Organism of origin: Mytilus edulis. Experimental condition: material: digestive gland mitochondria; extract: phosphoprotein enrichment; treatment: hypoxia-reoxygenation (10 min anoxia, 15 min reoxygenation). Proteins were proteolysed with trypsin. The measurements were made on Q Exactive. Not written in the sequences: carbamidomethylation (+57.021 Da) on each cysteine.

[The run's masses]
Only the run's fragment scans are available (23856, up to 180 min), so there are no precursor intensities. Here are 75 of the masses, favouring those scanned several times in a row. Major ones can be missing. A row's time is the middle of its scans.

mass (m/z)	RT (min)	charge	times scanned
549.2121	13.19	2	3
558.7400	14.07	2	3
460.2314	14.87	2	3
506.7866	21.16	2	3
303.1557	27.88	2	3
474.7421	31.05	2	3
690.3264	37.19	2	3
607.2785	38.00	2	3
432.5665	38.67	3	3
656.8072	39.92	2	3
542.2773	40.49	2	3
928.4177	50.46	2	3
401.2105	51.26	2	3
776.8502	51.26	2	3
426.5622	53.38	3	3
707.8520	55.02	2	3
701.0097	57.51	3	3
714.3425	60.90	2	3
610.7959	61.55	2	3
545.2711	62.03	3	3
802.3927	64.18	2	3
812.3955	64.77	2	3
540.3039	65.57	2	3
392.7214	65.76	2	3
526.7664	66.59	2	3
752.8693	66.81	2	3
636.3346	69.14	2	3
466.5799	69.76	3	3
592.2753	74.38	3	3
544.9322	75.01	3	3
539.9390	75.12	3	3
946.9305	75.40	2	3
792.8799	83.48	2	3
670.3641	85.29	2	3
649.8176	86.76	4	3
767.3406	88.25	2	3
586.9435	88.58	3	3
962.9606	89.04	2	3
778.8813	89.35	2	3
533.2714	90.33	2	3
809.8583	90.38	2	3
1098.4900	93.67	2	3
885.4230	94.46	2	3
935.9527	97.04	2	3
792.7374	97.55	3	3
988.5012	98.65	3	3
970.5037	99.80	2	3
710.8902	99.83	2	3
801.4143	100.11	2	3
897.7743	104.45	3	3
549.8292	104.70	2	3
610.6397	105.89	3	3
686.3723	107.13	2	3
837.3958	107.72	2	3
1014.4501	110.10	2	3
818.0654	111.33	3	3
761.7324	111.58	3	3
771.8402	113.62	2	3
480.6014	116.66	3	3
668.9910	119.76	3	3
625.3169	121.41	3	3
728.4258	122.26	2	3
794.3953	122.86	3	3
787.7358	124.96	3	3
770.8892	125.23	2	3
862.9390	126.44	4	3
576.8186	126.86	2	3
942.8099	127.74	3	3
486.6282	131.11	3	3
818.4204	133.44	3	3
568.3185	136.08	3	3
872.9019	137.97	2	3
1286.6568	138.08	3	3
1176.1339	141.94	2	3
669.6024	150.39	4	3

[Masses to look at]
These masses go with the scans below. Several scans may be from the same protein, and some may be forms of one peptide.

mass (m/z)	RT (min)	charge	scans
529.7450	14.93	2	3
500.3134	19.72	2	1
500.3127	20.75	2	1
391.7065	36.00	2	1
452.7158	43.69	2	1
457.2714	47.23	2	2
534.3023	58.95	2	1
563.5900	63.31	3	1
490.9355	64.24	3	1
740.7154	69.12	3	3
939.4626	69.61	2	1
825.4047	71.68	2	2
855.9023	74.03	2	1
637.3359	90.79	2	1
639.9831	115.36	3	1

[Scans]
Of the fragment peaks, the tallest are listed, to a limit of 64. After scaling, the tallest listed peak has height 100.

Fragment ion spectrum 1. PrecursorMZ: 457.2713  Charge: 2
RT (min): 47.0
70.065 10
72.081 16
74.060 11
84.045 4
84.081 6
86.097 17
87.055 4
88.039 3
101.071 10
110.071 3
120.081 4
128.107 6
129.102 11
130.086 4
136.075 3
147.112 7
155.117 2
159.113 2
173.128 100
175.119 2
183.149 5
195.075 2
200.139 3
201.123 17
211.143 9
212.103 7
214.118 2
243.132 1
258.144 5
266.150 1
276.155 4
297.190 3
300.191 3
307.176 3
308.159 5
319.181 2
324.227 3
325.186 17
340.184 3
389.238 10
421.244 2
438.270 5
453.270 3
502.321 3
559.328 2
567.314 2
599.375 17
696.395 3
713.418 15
Peak identities: 147.112 -> y1 +K; 276.155 -> y2 +E; 389.238 -> y3 +I; 502.321 -> y4 +L; 599.375 -> y5 +P; 300.191 -> y5^2; 713.418 -> y6 +N; 201.123 -> b2 +TV; 129.102 -> y1-18; 130.086 -> y1-17; 258.144 -> y2-18; 696.395 -> y6-17; 74.060 -> a1; 173.128 -> a2; 183.149 -> int(PL-28); 211.143 -> int(PL); 212.103 -> int(NP); 214.118 -> int(VN); 243.132 -> int(IE); 324.227 -> int(PLI); 325.186 -> int(NPL); 438.270 -> int(NPLI); 453.270 -> int(PLIE); 70.065 -> immonium P; 72.081 -> immonium V; 84.045 -> immonium E-18; 84.081 -> immonium K-17; 86.097 -> immonium L/I; 87.055 -> immonium N
Rank 1: TVNPLIEK
Reliability: 99%
Source protein: 60S ribosomal protein L7a (MEDL_62980, A0A8S3V1V0)

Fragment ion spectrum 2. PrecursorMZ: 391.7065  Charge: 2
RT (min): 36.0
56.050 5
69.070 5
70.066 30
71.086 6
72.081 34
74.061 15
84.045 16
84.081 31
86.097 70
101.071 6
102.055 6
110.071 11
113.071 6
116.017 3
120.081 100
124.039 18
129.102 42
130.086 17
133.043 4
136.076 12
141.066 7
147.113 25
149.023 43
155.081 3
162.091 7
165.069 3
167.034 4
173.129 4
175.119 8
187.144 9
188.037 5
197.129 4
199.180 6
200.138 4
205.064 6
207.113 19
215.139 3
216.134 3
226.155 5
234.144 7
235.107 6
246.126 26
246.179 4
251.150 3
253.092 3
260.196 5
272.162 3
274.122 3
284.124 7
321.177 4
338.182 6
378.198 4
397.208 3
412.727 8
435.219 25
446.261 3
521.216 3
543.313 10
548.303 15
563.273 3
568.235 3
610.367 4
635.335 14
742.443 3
Peak identities: 147.113 -> y1 +K; 234.144 -> y2 +S; 321.177 -> y3 +S; 378.198 -> y4 +G; 435.219 -> y5 +G; 548.303 -> y6 +I; 635.335 -> y7 +S; 235.107 -> b2 +FS; 129.102 -> y1-18; 130.086 -> y1-17; 216.134 -> y2-18; 207.113 -> a2; 84.081 -> immonium K-17; 86.097 -> immonium L/I; 120.081 -> immonium F
Rank 1: FSIGGSSK
Reliability: 99%
Source protein: ENPP1_3 (MEDL_11298, A0A8S3QI48)

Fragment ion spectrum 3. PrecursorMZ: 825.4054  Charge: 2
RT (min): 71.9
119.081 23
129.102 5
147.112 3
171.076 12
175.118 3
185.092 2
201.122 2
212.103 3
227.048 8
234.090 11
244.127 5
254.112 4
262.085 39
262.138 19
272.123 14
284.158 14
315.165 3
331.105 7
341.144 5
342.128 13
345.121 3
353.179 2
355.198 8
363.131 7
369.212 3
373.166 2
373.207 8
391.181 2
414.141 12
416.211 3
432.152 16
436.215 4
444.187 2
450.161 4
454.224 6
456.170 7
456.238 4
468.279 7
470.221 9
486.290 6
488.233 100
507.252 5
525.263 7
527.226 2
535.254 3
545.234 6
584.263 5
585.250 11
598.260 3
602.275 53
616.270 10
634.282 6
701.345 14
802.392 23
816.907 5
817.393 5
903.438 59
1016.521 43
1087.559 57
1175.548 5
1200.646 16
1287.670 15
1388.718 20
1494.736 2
Peak identities: 147.112 -> y1 +K; 262.138 -> y2 +D; 391.181 -> y3 +E; 488.233 -> y4 +P; 602.275 -> y5 +N; 701.345 -> y6 +V; 802.392 -> y7 +T; 903.438 -> y8 +T; 1016.521 -> y9 +I; 1087.559 -> y10 +A; 1200.646 -> y11 +L; 1287.670 -> y12 +S; 1388.718 -> y13 +T; 262.085 -> b2 +TC; 363.131 -> b3 +T; 450.161 -> b4 +S; 634.282 -> b6 +LA; 129.102 -> y1-18; 244.127 -> y2-18; 373.166 -> y3-18; 470.221 -> y4-18; 584.263 -> y5-18; 585.250 -> y5-17; 345.121 -> b3-18; 432.152 -> b4-18; 545.234 -> b5-18; 616.270 -> b6-18; 234.090 -> a2; 201.122 -> int(SL); 212.103 -> int(NP); 315.165 -> int(TVN); 341.144 -> int(NPE); 342.128 -> int(PED); 373.207 -> int(TSLA); 416.211 -> int(TTVN); 456.170 -> int(NPED)
Rank 1: TCTSLAITTVNPEDK
Reliability: 99%
Source protein: 60S ribosomal protein L7a (MEDL_62980, A0A8S3V1V0)

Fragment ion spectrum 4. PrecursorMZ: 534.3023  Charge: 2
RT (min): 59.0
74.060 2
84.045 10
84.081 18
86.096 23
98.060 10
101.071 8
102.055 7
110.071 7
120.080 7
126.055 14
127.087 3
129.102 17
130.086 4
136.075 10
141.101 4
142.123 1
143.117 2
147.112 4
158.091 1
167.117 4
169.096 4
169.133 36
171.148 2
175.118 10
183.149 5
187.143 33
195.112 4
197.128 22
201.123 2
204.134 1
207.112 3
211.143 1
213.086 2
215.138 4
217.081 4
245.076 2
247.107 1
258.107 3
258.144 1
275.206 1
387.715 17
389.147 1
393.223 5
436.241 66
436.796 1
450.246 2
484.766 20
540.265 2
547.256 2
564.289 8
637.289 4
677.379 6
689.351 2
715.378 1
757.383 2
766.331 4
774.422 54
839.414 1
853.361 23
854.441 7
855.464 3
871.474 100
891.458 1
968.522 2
Peak identities: 175.118 -> y1 +R; 450.246 -> y3 +QF; 564.289 -> y4 +N; 774.422 -> y6 +PI; 387.715 -> y6^2; 871.474 -> y7 +P; 436.241 -> y7^2; 968.522 -> y8 +P; 484.766 -> y8^2; 197.128 -> b2 +VP; 158.091 -> y1-17; 547.256 -> y4-17; 854.441 -> y7-17; 169.133 -> a2; 167.117 -> int(PP-28); 183.149 -> int(PI-28); 195.112 -> int(PP); 211.143 -> int(PI); 84.045 -> immonium Q-17; 86.096 -> immonium L/I; 101.071 -> immonium Q; 120.080 -> immonium F
Rank 1: VPPPINQFR
Reliability: 99%
Source protein: 60S ribosomal protein L7a (MEDL_62980, A0A8S3V1V0)

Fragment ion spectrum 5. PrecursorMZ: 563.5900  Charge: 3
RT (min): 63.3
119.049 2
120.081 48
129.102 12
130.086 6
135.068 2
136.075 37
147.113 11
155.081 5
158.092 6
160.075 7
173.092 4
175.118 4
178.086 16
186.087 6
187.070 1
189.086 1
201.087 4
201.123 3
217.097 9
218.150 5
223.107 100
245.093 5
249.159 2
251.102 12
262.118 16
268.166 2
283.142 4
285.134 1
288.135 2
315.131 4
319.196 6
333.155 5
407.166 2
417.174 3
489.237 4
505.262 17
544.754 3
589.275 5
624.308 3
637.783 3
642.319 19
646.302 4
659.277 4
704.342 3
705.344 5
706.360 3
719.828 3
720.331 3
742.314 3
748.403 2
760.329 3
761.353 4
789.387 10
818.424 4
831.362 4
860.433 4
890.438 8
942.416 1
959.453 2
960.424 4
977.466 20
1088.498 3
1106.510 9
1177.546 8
Peak identities: 147.113 -> y1 +K; 218.150 -> y2 +A; 319.196 -> y3 +T; 505.262 -> y5 +GE; 642.319 -> y6 +H; 789.387 -> y7 +F; 890.438 -> y8 +T; 977.466 -> y9 +S; 489.237 -> y9^2; 1106.510 -> y10 +E; 1177.546 -> y11 +A; 589.275 -> y11^2; 646.302 -> y12^2 +N; 719.828 -> y13^2 +F; 251.102 -> b2 +SY; 129.102 -> y1-18; 130.086 -> y1-17; 201.123 -> y2-17; 624.308 -> y6-18; 959.453 -> y9-18; 1088.498 -> y10-18; 544.754 -> y10-18^2; 637.783 -> y12-17^2; 223.107 -> a2; 155.081 -> int(TA-18); 158.092 -> int(NA-28); 173.092 -> int(TA); 186.087 -> int(NA); 187.070 -> int(GE); 189.086 -> int(ST); 201.087 -> int(AE); 262.118 -> int(FN); 285.134 -> int(FH); 315.131 -> int(NAE); 333.155 -> int(FNA); 120.081 -> immonium F; 136.075 -> immonium Y; 720.331 -> y13^2 iso1
Rank 1: SYFNAESTFHGETAK
Reliability: 99%
Source protein: AMPH (MEDL_17398, A0A8S3R7Y7)

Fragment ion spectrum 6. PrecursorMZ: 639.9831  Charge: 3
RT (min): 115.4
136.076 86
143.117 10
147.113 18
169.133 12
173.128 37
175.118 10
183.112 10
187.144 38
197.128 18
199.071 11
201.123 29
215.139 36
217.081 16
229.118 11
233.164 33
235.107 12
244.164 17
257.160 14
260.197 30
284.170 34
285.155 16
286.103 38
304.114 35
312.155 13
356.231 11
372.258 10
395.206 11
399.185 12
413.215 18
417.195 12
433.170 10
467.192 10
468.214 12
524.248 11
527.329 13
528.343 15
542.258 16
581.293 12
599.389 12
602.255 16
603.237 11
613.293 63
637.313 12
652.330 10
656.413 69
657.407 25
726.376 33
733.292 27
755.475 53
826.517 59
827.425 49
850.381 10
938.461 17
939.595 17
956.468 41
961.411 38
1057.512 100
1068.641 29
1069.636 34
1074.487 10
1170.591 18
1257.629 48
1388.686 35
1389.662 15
Peak identities: 147.113 -> y1 +K; 284.170 -> y2 +H; 413.215 -> y3 +E; 542.258 -> y4 +E; 613.293 -> y5 +A; 726.376 -> y6 +L; 827.425 -> y7 +T; 956.468 -> y8 +E; 1057.512 -> y9 +T; 1170.591 -> y10 +I; 1257.629 -> y11 +S; 1388.686 -> y12 +M; 201.123 -> b2 +LS; 417.195 -> b4 +DT; 395.206 -> y3-18; 524.248 -> y4-18; 938.461 -> y8-18; 183.112 -> b2-18; 399.185 -> b4-18; 173.128 -> a2; 286.103 -> int(SDT-18); 304.114 -> int(SDT)
Rank 1: LSDTLMSITETLAEEHK
Reliability: 90%
Source protein: AMPH (MEDL_17398, A0A8S3R7Y7)

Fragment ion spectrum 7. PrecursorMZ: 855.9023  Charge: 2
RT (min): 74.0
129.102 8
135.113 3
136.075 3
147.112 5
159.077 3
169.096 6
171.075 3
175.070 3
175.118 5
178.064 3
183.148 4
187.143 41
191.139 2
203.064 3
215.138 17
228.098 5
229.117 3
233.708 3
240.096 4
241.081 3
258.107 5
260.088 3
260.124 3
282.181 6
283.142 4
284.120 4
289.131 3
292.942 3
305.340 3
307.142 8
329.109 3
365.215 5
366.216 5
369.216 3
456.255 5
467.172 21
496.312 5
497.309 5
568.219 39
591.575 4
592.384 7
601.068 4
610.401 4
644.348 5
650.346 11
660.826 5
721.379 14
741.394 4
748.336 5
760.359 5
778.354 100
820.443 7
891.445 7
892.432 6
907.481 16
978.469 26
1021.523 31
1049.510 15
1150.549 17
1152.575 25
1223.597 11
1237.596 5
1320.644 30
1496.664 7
Peak identities: 147.112 -> y1 +K; 307.142 -> y2 +C; 467.172 -> y3 +C; 568.219 -> y4 +T; 778.354 -> y6 +PI; 891.445 -> y7 +L; 978.469 -> y8 +S; 1049.510 -> y9 +A; 1150.549 -> y10 +T; 1237.596 -> y11 +S; 1496.664 -> y14 +SDG; 215.138 -> b2 +TL; 129.102 -> y1-18; 289.131 -> y2-18; 187.143 -> a2; 159.077 -> int(AS); 175.070 -> int(SD-28); 203.064 -> int(SD); 260.088 -> int(SDG); 260.124 -> int(STA)
Rank 1: TLSDGSTASLPITCCK
Reliability: 99%
Source protein: Tetraspanin (MEDL_37698, A0A8S3SXV7)

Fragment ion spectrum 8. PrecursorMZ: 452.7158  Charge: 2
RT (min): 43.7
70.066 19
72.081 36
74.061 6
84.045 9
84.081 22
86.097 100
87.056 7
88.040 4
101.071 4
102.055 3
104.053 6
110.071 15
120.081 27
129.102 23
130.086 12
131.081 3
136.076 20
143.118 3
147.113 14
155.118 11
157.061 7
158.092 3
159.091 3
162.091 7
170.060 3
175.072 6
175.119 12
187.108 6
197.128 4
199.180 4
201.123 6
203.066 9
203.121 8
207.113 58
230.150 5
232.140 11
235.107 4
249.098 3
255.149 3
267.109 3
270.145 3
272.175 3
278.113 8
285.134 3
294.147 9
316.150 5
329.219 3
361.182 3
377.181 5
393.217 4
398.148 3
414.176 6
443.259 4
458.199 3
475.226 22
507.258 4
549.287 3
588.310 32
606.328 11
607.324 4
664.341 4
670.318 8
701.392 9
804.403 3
Peak identities: 147.113 -> y1 +K; 294.147 -> y2 +M[+15.9949]; 393.217 -> y3 +V; 507.258 -> y4 +N; 670.318 -> y5 +Y; 235.107 -> b2 +SF; 129.102 -> y1-18; 130.086 -> y1-17; 230.150 -> y2-64; 329.219 -> y3-64; 443.259 -> y4-64; 207.113 -> a2; 377.181 -> int(YNV); 72.081 -> immonium V; 84.081 -> immonium K-17; 87.056 -> immonium N; 104.053 -> immonium M; 120.081 -> immonium F; 136.076 -> immonium Y
Rank 1: SFYNVM[+15.9949]K
Reliability: 99%
Source protein: AMPH (MEDL_17398, A0A8S3R7Y7)

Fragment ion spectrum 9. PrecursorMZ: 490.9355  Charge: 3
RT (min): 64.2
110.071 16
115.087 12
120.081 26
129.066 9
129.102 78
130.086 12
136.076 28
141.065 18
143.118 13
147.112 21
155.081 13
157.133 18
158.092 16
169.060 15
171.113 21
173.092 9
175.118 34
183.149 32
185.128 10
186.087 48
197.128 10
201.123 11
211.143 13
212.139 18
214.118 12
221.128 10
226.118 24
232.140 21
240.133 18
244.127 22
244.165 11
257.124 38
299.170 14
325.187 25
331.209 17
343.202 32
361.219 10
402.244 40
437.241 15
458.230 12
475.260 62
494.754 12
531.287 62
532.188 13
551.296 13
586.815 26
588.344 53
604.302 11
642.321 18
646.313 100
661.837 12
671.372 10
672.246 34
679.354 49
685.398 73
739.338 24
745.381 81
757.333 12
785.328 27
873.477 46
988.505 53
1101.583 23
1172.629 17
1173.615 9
Peak identities: 175.118 -> y1 +R; 232.140 -> y2 +G; 331.209 -> y3 +V; 402.244 -> y4 +A; 531.287 -> y5 +E; 646.313 -> y6 +D; 745.381 -> y7 +V; 873.477 -> y8 +K; 437.241 -> y8^2; 988.505 -> y9 +D; 494.754 -> y9^2; 1101.583 -> y10 +L; 551.296 -> y10^2; 1172.629 -> y11 +A; 586.815 -> y11^2; 679.354 -> y13^2 +GQ; 171.113 -> b2 +IG; 299.170 -> b3 +Q; 158.092 -> y1-17; 143.118 -> a2; 157.133 -> int(AL-28); 185.128 -> int(AL); 186.087 -> int(GQ); 244.127 -> int(DK); 257.124 -> int(GQA)
Rank 1: IGQALDKVDEAVGR
Reliability: 99%
Source protein: ENPP1_3 (MEDL_11298, A0A8S3QI48)

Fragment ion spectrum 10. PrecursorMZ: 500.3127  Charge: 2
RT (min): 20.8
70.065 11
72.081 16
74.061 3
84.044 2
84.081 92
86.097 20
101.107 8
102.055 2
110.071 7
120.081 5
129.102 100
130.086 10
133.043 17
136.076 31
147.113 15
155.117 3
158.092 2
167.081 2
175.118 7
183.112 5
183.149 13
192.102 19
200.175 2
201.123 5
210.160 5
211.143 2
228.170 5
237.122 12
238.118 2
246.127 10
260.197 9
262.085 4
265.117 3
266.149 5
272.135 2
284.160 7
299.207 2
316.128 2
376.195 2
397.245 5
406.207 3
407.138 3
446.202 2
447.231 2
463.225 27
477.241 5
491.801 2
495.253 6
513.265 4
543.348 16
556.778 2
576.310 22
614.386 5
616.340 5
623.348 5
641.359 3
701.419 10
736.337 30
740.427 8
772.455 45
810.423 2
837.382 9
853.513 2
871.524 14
Peak identities: 147.113 -> y1 +K; 260.197 -> y2 +I; 543.348 -> y5 +PSV; 614.386 -> y6 +A; 701.419 -> y7 +S; 772.455 -> y8 +A; 871.524 -> y9 +V; 228.170 -> b2 +KV; 299.207 -> b3 +A; 641.359 -> b7; 740.427 -> b8 +V; 853.513 -> b9 +I; 129.102 -> y1-18; 130.086 -> y1-17; 210.160 -> b2-18; 211.143 -> b2-17; 623.348 -> b7-18; 101.107 -> a1; 200.175 -> a2; 491.801 -> precursor-17^2; 266.149 -> int(PSV-18); 284.160 -> int(PSV); 397.245 -> int(PSVI); 70.065 -> immonium P; 72.081 -> immonium V; 84.081 -> immonium K-17; 86.097 -> immonium L/I
Rank 1: KVASAPSVIK
Reliability: 99%
Source protein: 60S ribosomal protein L7a (MEDL_62980, A0A8S3V1V0)

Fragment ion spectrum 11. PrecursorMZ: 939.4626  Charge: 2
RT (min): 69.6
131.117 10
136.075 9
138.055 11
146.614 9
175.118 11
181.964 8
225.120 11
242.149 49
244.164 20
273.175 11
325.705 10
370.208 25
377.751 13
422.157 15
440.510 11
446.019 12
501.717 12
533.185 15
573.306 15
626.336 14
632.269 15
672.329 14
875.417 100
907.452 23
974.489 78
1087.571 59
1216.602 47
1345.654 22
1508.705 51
Peak identities: 244.164 -> y2 +PK; 573.306 -> y5 +TNN; 875.417 -> y8 +STN; 974.489 -> y9 +V; 1087.571 -> y10 +L; 1216.602 -> y11 +E; 1345.654 -> y12 +E; 1508.705 -> y13 +Y; 242.149 -> b2 +LQ; 370.208 -> b3 +Q; 225.120 -> b2-17; 422.157 -> int(YEE); 136.075 -> immonium Y
Rank 1: LQQYEELVSTNTNNPK
Reliability: 99%
Source protein: Transmembrane protein 214 (MEDL_34575, A0A8S3SJX2)

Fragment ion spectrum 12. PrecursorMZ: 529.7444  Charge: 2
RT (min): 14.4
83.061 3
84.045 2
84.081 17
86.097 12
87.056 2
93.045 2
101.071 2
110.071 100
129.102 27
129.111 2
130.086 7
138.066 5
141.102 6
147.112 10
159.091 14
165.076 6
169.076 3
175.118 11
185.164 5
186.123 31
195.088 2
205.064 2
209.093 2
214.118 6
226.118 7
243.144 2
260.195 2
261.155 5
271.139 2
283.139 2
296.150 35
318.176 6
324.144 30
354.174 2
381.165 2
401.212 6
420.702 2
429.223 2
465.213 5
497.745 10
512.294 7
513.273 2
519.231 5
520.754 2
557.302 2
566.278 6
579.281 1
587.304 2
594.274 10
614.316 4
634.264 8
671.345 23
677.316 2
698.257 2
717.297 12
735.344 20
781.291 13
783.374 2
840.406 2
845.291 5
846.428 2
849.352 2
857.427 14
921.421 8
Peak identities: 147.112 -> y1 +K; 261.155 -> y2 +N; 318.176 -> y3 +G; 465.213 -> y4 +M[+15.9949]; 735.344 -> y8; 921.421 -> y9 +W; 324.144 -> b2 +HW; 381.165 -> b3 +G; 594.274 -> b6 +GGV; 129.102 -> y1-18; 130.086 -> y1-17; 243.144 -> y2-18; 401.212 -> y4-64; 557.302 -> y6-64; 671.345 -> y8-64; 857.427 -> y9-64; 677.316 -> b7-64; 296.150 -> a2; 566.278 -> a6; 497.745 -> precursor-64^2; 205.064 -> int(M[+15.9949]G); 214.118 -> int(GGV); 271.139 -> int(GGGV); 84.081 -> immonium K-17; 87.056 -> immonium N; 110.071 -> immonium H; 159.091 -> immonium W
Rank 1: HWGGGVM[+15.9949]GNK
Reliability: 99%
Source protein: 60S ribosomal protein L7a (MEDL_62980, A0A8S3V1V0)

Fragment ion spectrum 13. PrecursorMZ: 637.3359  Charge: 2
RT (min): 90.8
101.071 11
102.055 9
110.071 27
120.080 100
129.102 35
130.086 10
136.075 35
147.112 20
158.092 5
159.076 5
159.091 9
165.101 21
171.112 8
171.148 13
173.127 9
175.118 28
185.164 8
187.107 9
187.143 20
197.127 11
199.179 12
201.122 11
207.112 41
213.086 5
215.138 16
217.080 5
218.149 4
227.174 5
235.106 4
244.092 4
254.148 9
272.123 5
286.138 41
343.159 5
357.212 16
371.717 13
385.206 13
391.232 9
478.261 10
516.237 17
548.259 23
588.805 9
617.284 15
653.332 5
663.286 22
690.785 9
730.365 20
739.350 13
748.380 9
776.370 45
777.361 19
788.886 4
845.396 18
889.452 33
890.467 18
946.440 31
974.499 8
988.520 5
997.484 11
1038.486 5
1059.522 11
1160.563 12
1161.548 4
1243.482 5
Peak identities: 175.118 -> y1 +R; 548.259 -> y4 +MQN; 663.286 -> y5 +D; 776.370 -> y6 +L; 889.452 -> y7 +I; 988.520 -> y8 +V; 1160.563 -> y10 +GD; 171.112 -> b2 +LG; 286.138 -> b3 +D; 385.206 -> b4 +V; 158.092 -> y1-17; 357.212 -> a4; 272.123 -> int(GDV); 101.071 -> immonium Q
Rank 1: LGDVILDMQNR
Reliability: 90%
Source protein: ENPP1_3 (MEDL_11298, A0A8S3QI48)

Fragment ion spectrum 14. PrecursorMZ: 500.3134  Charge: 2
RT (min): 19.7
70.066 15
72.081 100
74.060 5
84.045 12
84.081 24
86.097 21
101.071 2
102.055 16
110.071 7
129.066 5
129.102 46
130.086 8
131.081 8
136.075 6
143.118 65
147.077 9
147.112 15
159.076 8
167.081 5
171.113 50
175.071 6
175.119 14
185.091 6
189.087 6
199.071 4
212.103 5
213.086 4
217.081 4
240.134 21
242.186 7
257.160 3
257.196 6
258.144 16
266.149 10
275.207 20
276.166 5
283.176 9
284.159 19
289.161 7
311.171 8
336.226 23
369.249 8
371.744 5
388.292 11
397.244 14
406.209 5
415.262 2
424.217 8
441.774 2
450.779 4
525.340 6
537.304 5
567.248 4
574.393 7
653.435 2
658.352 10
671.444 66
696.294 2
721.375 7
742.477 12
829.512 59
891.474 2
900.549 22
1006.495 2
Peak identities: 147.112 -> y1 +K; 275.207 -> y2 +K; 388.292 -> y3 +I; 574.393 -> y5 +SV; 671.444 -> y6 +P; 336.226 -> y6^2; 742.477 -> y7 +A; 371.744 -> y7^2; 829.512 -> y8 +S; 415.262 -> y8^2; 900.549 -> y9 +A; 450.779 -> y9^2; 171.113 -> b2 +VA; 258.144 -> b3 +S; 129.102 -> y1-18; 130.086 -> y1-17; 257.196 -> y2-18; 653.435 -> y6-18; 441.774 -> y9-18^2; 240.134 -> b3-18; 311.171 -> b4-18; 143.118 -> a2; 131.081 -> int(AS-28); 159.076 -> int(AS); 167.081 -> int(PS-18); 185.091 -> int(PS); 242.186 -> int(IK); 266.149 -> int(PSV-18); 284.159 -> int(PSV); 397.244 -> int(PSVI); 525.340 -> int(PSVIK); 70.066 -> immonium P; 72.081 -> immonium V; 84.081 -> immonium K-17; 86.097 -> immonium L/I
Rank 1: VASAPSVIKK
Reliability: 99%
Source protein: 60S ribosomal protein L7a (MEDL_62980, A0A8S3V1V0)

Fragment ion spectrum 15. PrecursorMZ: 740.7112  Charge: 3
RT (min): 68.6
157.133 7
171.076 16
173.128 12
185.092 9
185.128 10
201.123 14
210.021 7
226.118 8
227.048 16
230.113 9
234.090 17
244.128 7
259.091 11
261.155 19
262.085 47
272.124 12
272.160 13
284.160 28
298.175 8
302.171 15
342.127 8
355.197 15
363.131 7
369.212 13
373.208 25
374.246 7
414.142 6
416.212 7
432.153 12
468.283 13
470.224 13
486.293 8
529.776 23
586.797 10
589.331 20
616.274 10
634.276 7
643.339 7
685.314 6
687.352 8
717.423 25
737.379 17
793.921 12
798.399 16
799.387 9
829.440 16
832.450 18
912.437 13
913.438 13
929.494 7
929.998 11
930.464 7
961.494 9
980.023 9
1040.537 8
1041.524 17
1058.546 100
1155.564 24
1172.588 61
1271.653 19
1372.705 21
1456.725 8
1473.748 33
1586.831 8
Against scan 3, this peptide measures about 570.32 Da heavier. Recurring here: that scan's b2 and b3. Shifted by that mass: that scan's y1 to 717.423 (y6 here), y2 to 832.450 (y7 here), y3 to 961.494 (y8 here), y4 to 1058.546 (y9 here), y5 to 1172.588 (y10 here).
Peak identities: 261.155 -> y2 +NK; 589.331 -> y5 +SQL; 717.423 -> y6 +K; 832.450 -> y7 +D; 961.494 -> y8 +E; 1058.546 -> y9 +P; 529.776 -> y9^2; 1172.588 -> y10 +N; 586.797 -> y10^2; 1271.653 -> y11 +V; 1372.705 -> y12 +T; 1473.748 -> y13 +T; 737.379 -> y13^2; 1586.831 -> y14 +I; 793.921 -> y14^2; 829.440 -> y15^2 +A; 929.494 -> y17^2 +SL; 980.023 -> y18^2 +T; 262.085 -> b2 +TC; 363.131 -> b3 +T; 244.128 -> y2-17; 1040.537 -> y9-18; 1041.524 -> y9-17; 1155.564 -> y10-17; 1456.725 -> y13-17; 432.153 -> b4-18; 616.274 -> b6-18; 234.090 -> a2; 157.133 -> int(LA-28); 173.128 -> int(SL-28); 185.128 -> int(LA); 201.123 -> int(SL); 272.160 -> int(SLA); 284.160 -> int(TSL-18); 302.171 -> int(TSL); 342.127 -> int(PED); 373.208 -> int(TSLA); 416.212 -> int(TTVN); 470.224 -> int(PEDK); 685.314 -> int(PEDKSQ); 929.998 -> y17^2 iso1
Rank 1: TCTSLAITTVNPEDKSQLNK
Reliability: 99%
Source protein: 60S ribosomal protein L7a (MEDL_62980, A0A8S3V1V0)

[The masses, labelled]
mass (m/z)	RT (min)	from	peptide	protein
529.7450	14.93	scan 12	HWGGGVM[+15.9949]GNK	60S ribosomal protein L7a (A0A8S3V1V0)
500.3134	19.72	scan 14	VASAPSVIKK	60S ribosomal protein L7a (A0A8S3V1V0)
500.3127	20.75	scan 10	KVASAPSVIK	60S ribosomal protein L7a (A0A8S3V1V0)
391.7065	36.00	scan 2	FSIGGSSK	ENPP1_3 (A0A8S3QI48)
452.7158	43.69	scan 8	SFYNVM[+15.9949]K	AMPH (A0A8S3R7Y7)
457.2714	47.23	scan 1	TVNPLIEK	60S ribosomal protein L7a (A0A8S3V1V0)
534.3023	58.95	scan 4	VPPPINQFR	60S ribosomal protein L7a (A0A8S3V1V0)
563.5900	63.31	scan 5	SYFNAESTFHGETAK	AMPH (A0A8S3R7Y7)
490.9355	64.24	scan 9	IGQALDKVDEAVGR	ENPP1_3 (A0A8S3QI48)
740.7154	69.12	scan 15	TCTSLAITTVNPEDKSQLNK	60S ribosomal protein L7a (A0A8S3V1V0)
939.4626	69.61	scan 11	LQQYEELVSTNTNNPK	Transmembrane protein 214 (A0A8S3SJX2)
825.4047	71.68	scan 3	TCTSLAITTVNPEDK	60S ribosomal protein L7a (A0A8S3V1V0)
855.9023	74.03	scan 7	TLSDGSTASLPITCCK	Tetraspanin (A0A8S3SXV7)
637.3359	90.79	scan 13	LGDVILDMQNR	ENPP1_3 (A0A8S3QI48)
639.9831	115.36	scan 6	LSDTLMSITETLAEEHK	AMPH (A0A8S3R7Y7)

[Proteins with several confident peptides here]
- Scans 1, 3, 4, 10, 12, 14 and 15: 7 peptides of 60S ribosomal protein L7a (MEDL_62980, A0A8S3V1V0). These scans cover residues 10-20, 27-34, 76-84, 198-217 and 236-245 of its 266 residues.
- Scans 2, 9 and 13: 3 peptides of ENPP1_3 (MEDL_11298, A0A8S3QI48). These scans cover residues 144-151, 370-380 and 1632-1645 of its 2669 residues.
- Scans 5, 6 and 8: 3 peptides of AMPH (MEDL_17398, A0A8S3R7Y7). These scans cover residues 7-13 and 137-168 of its 539 residues.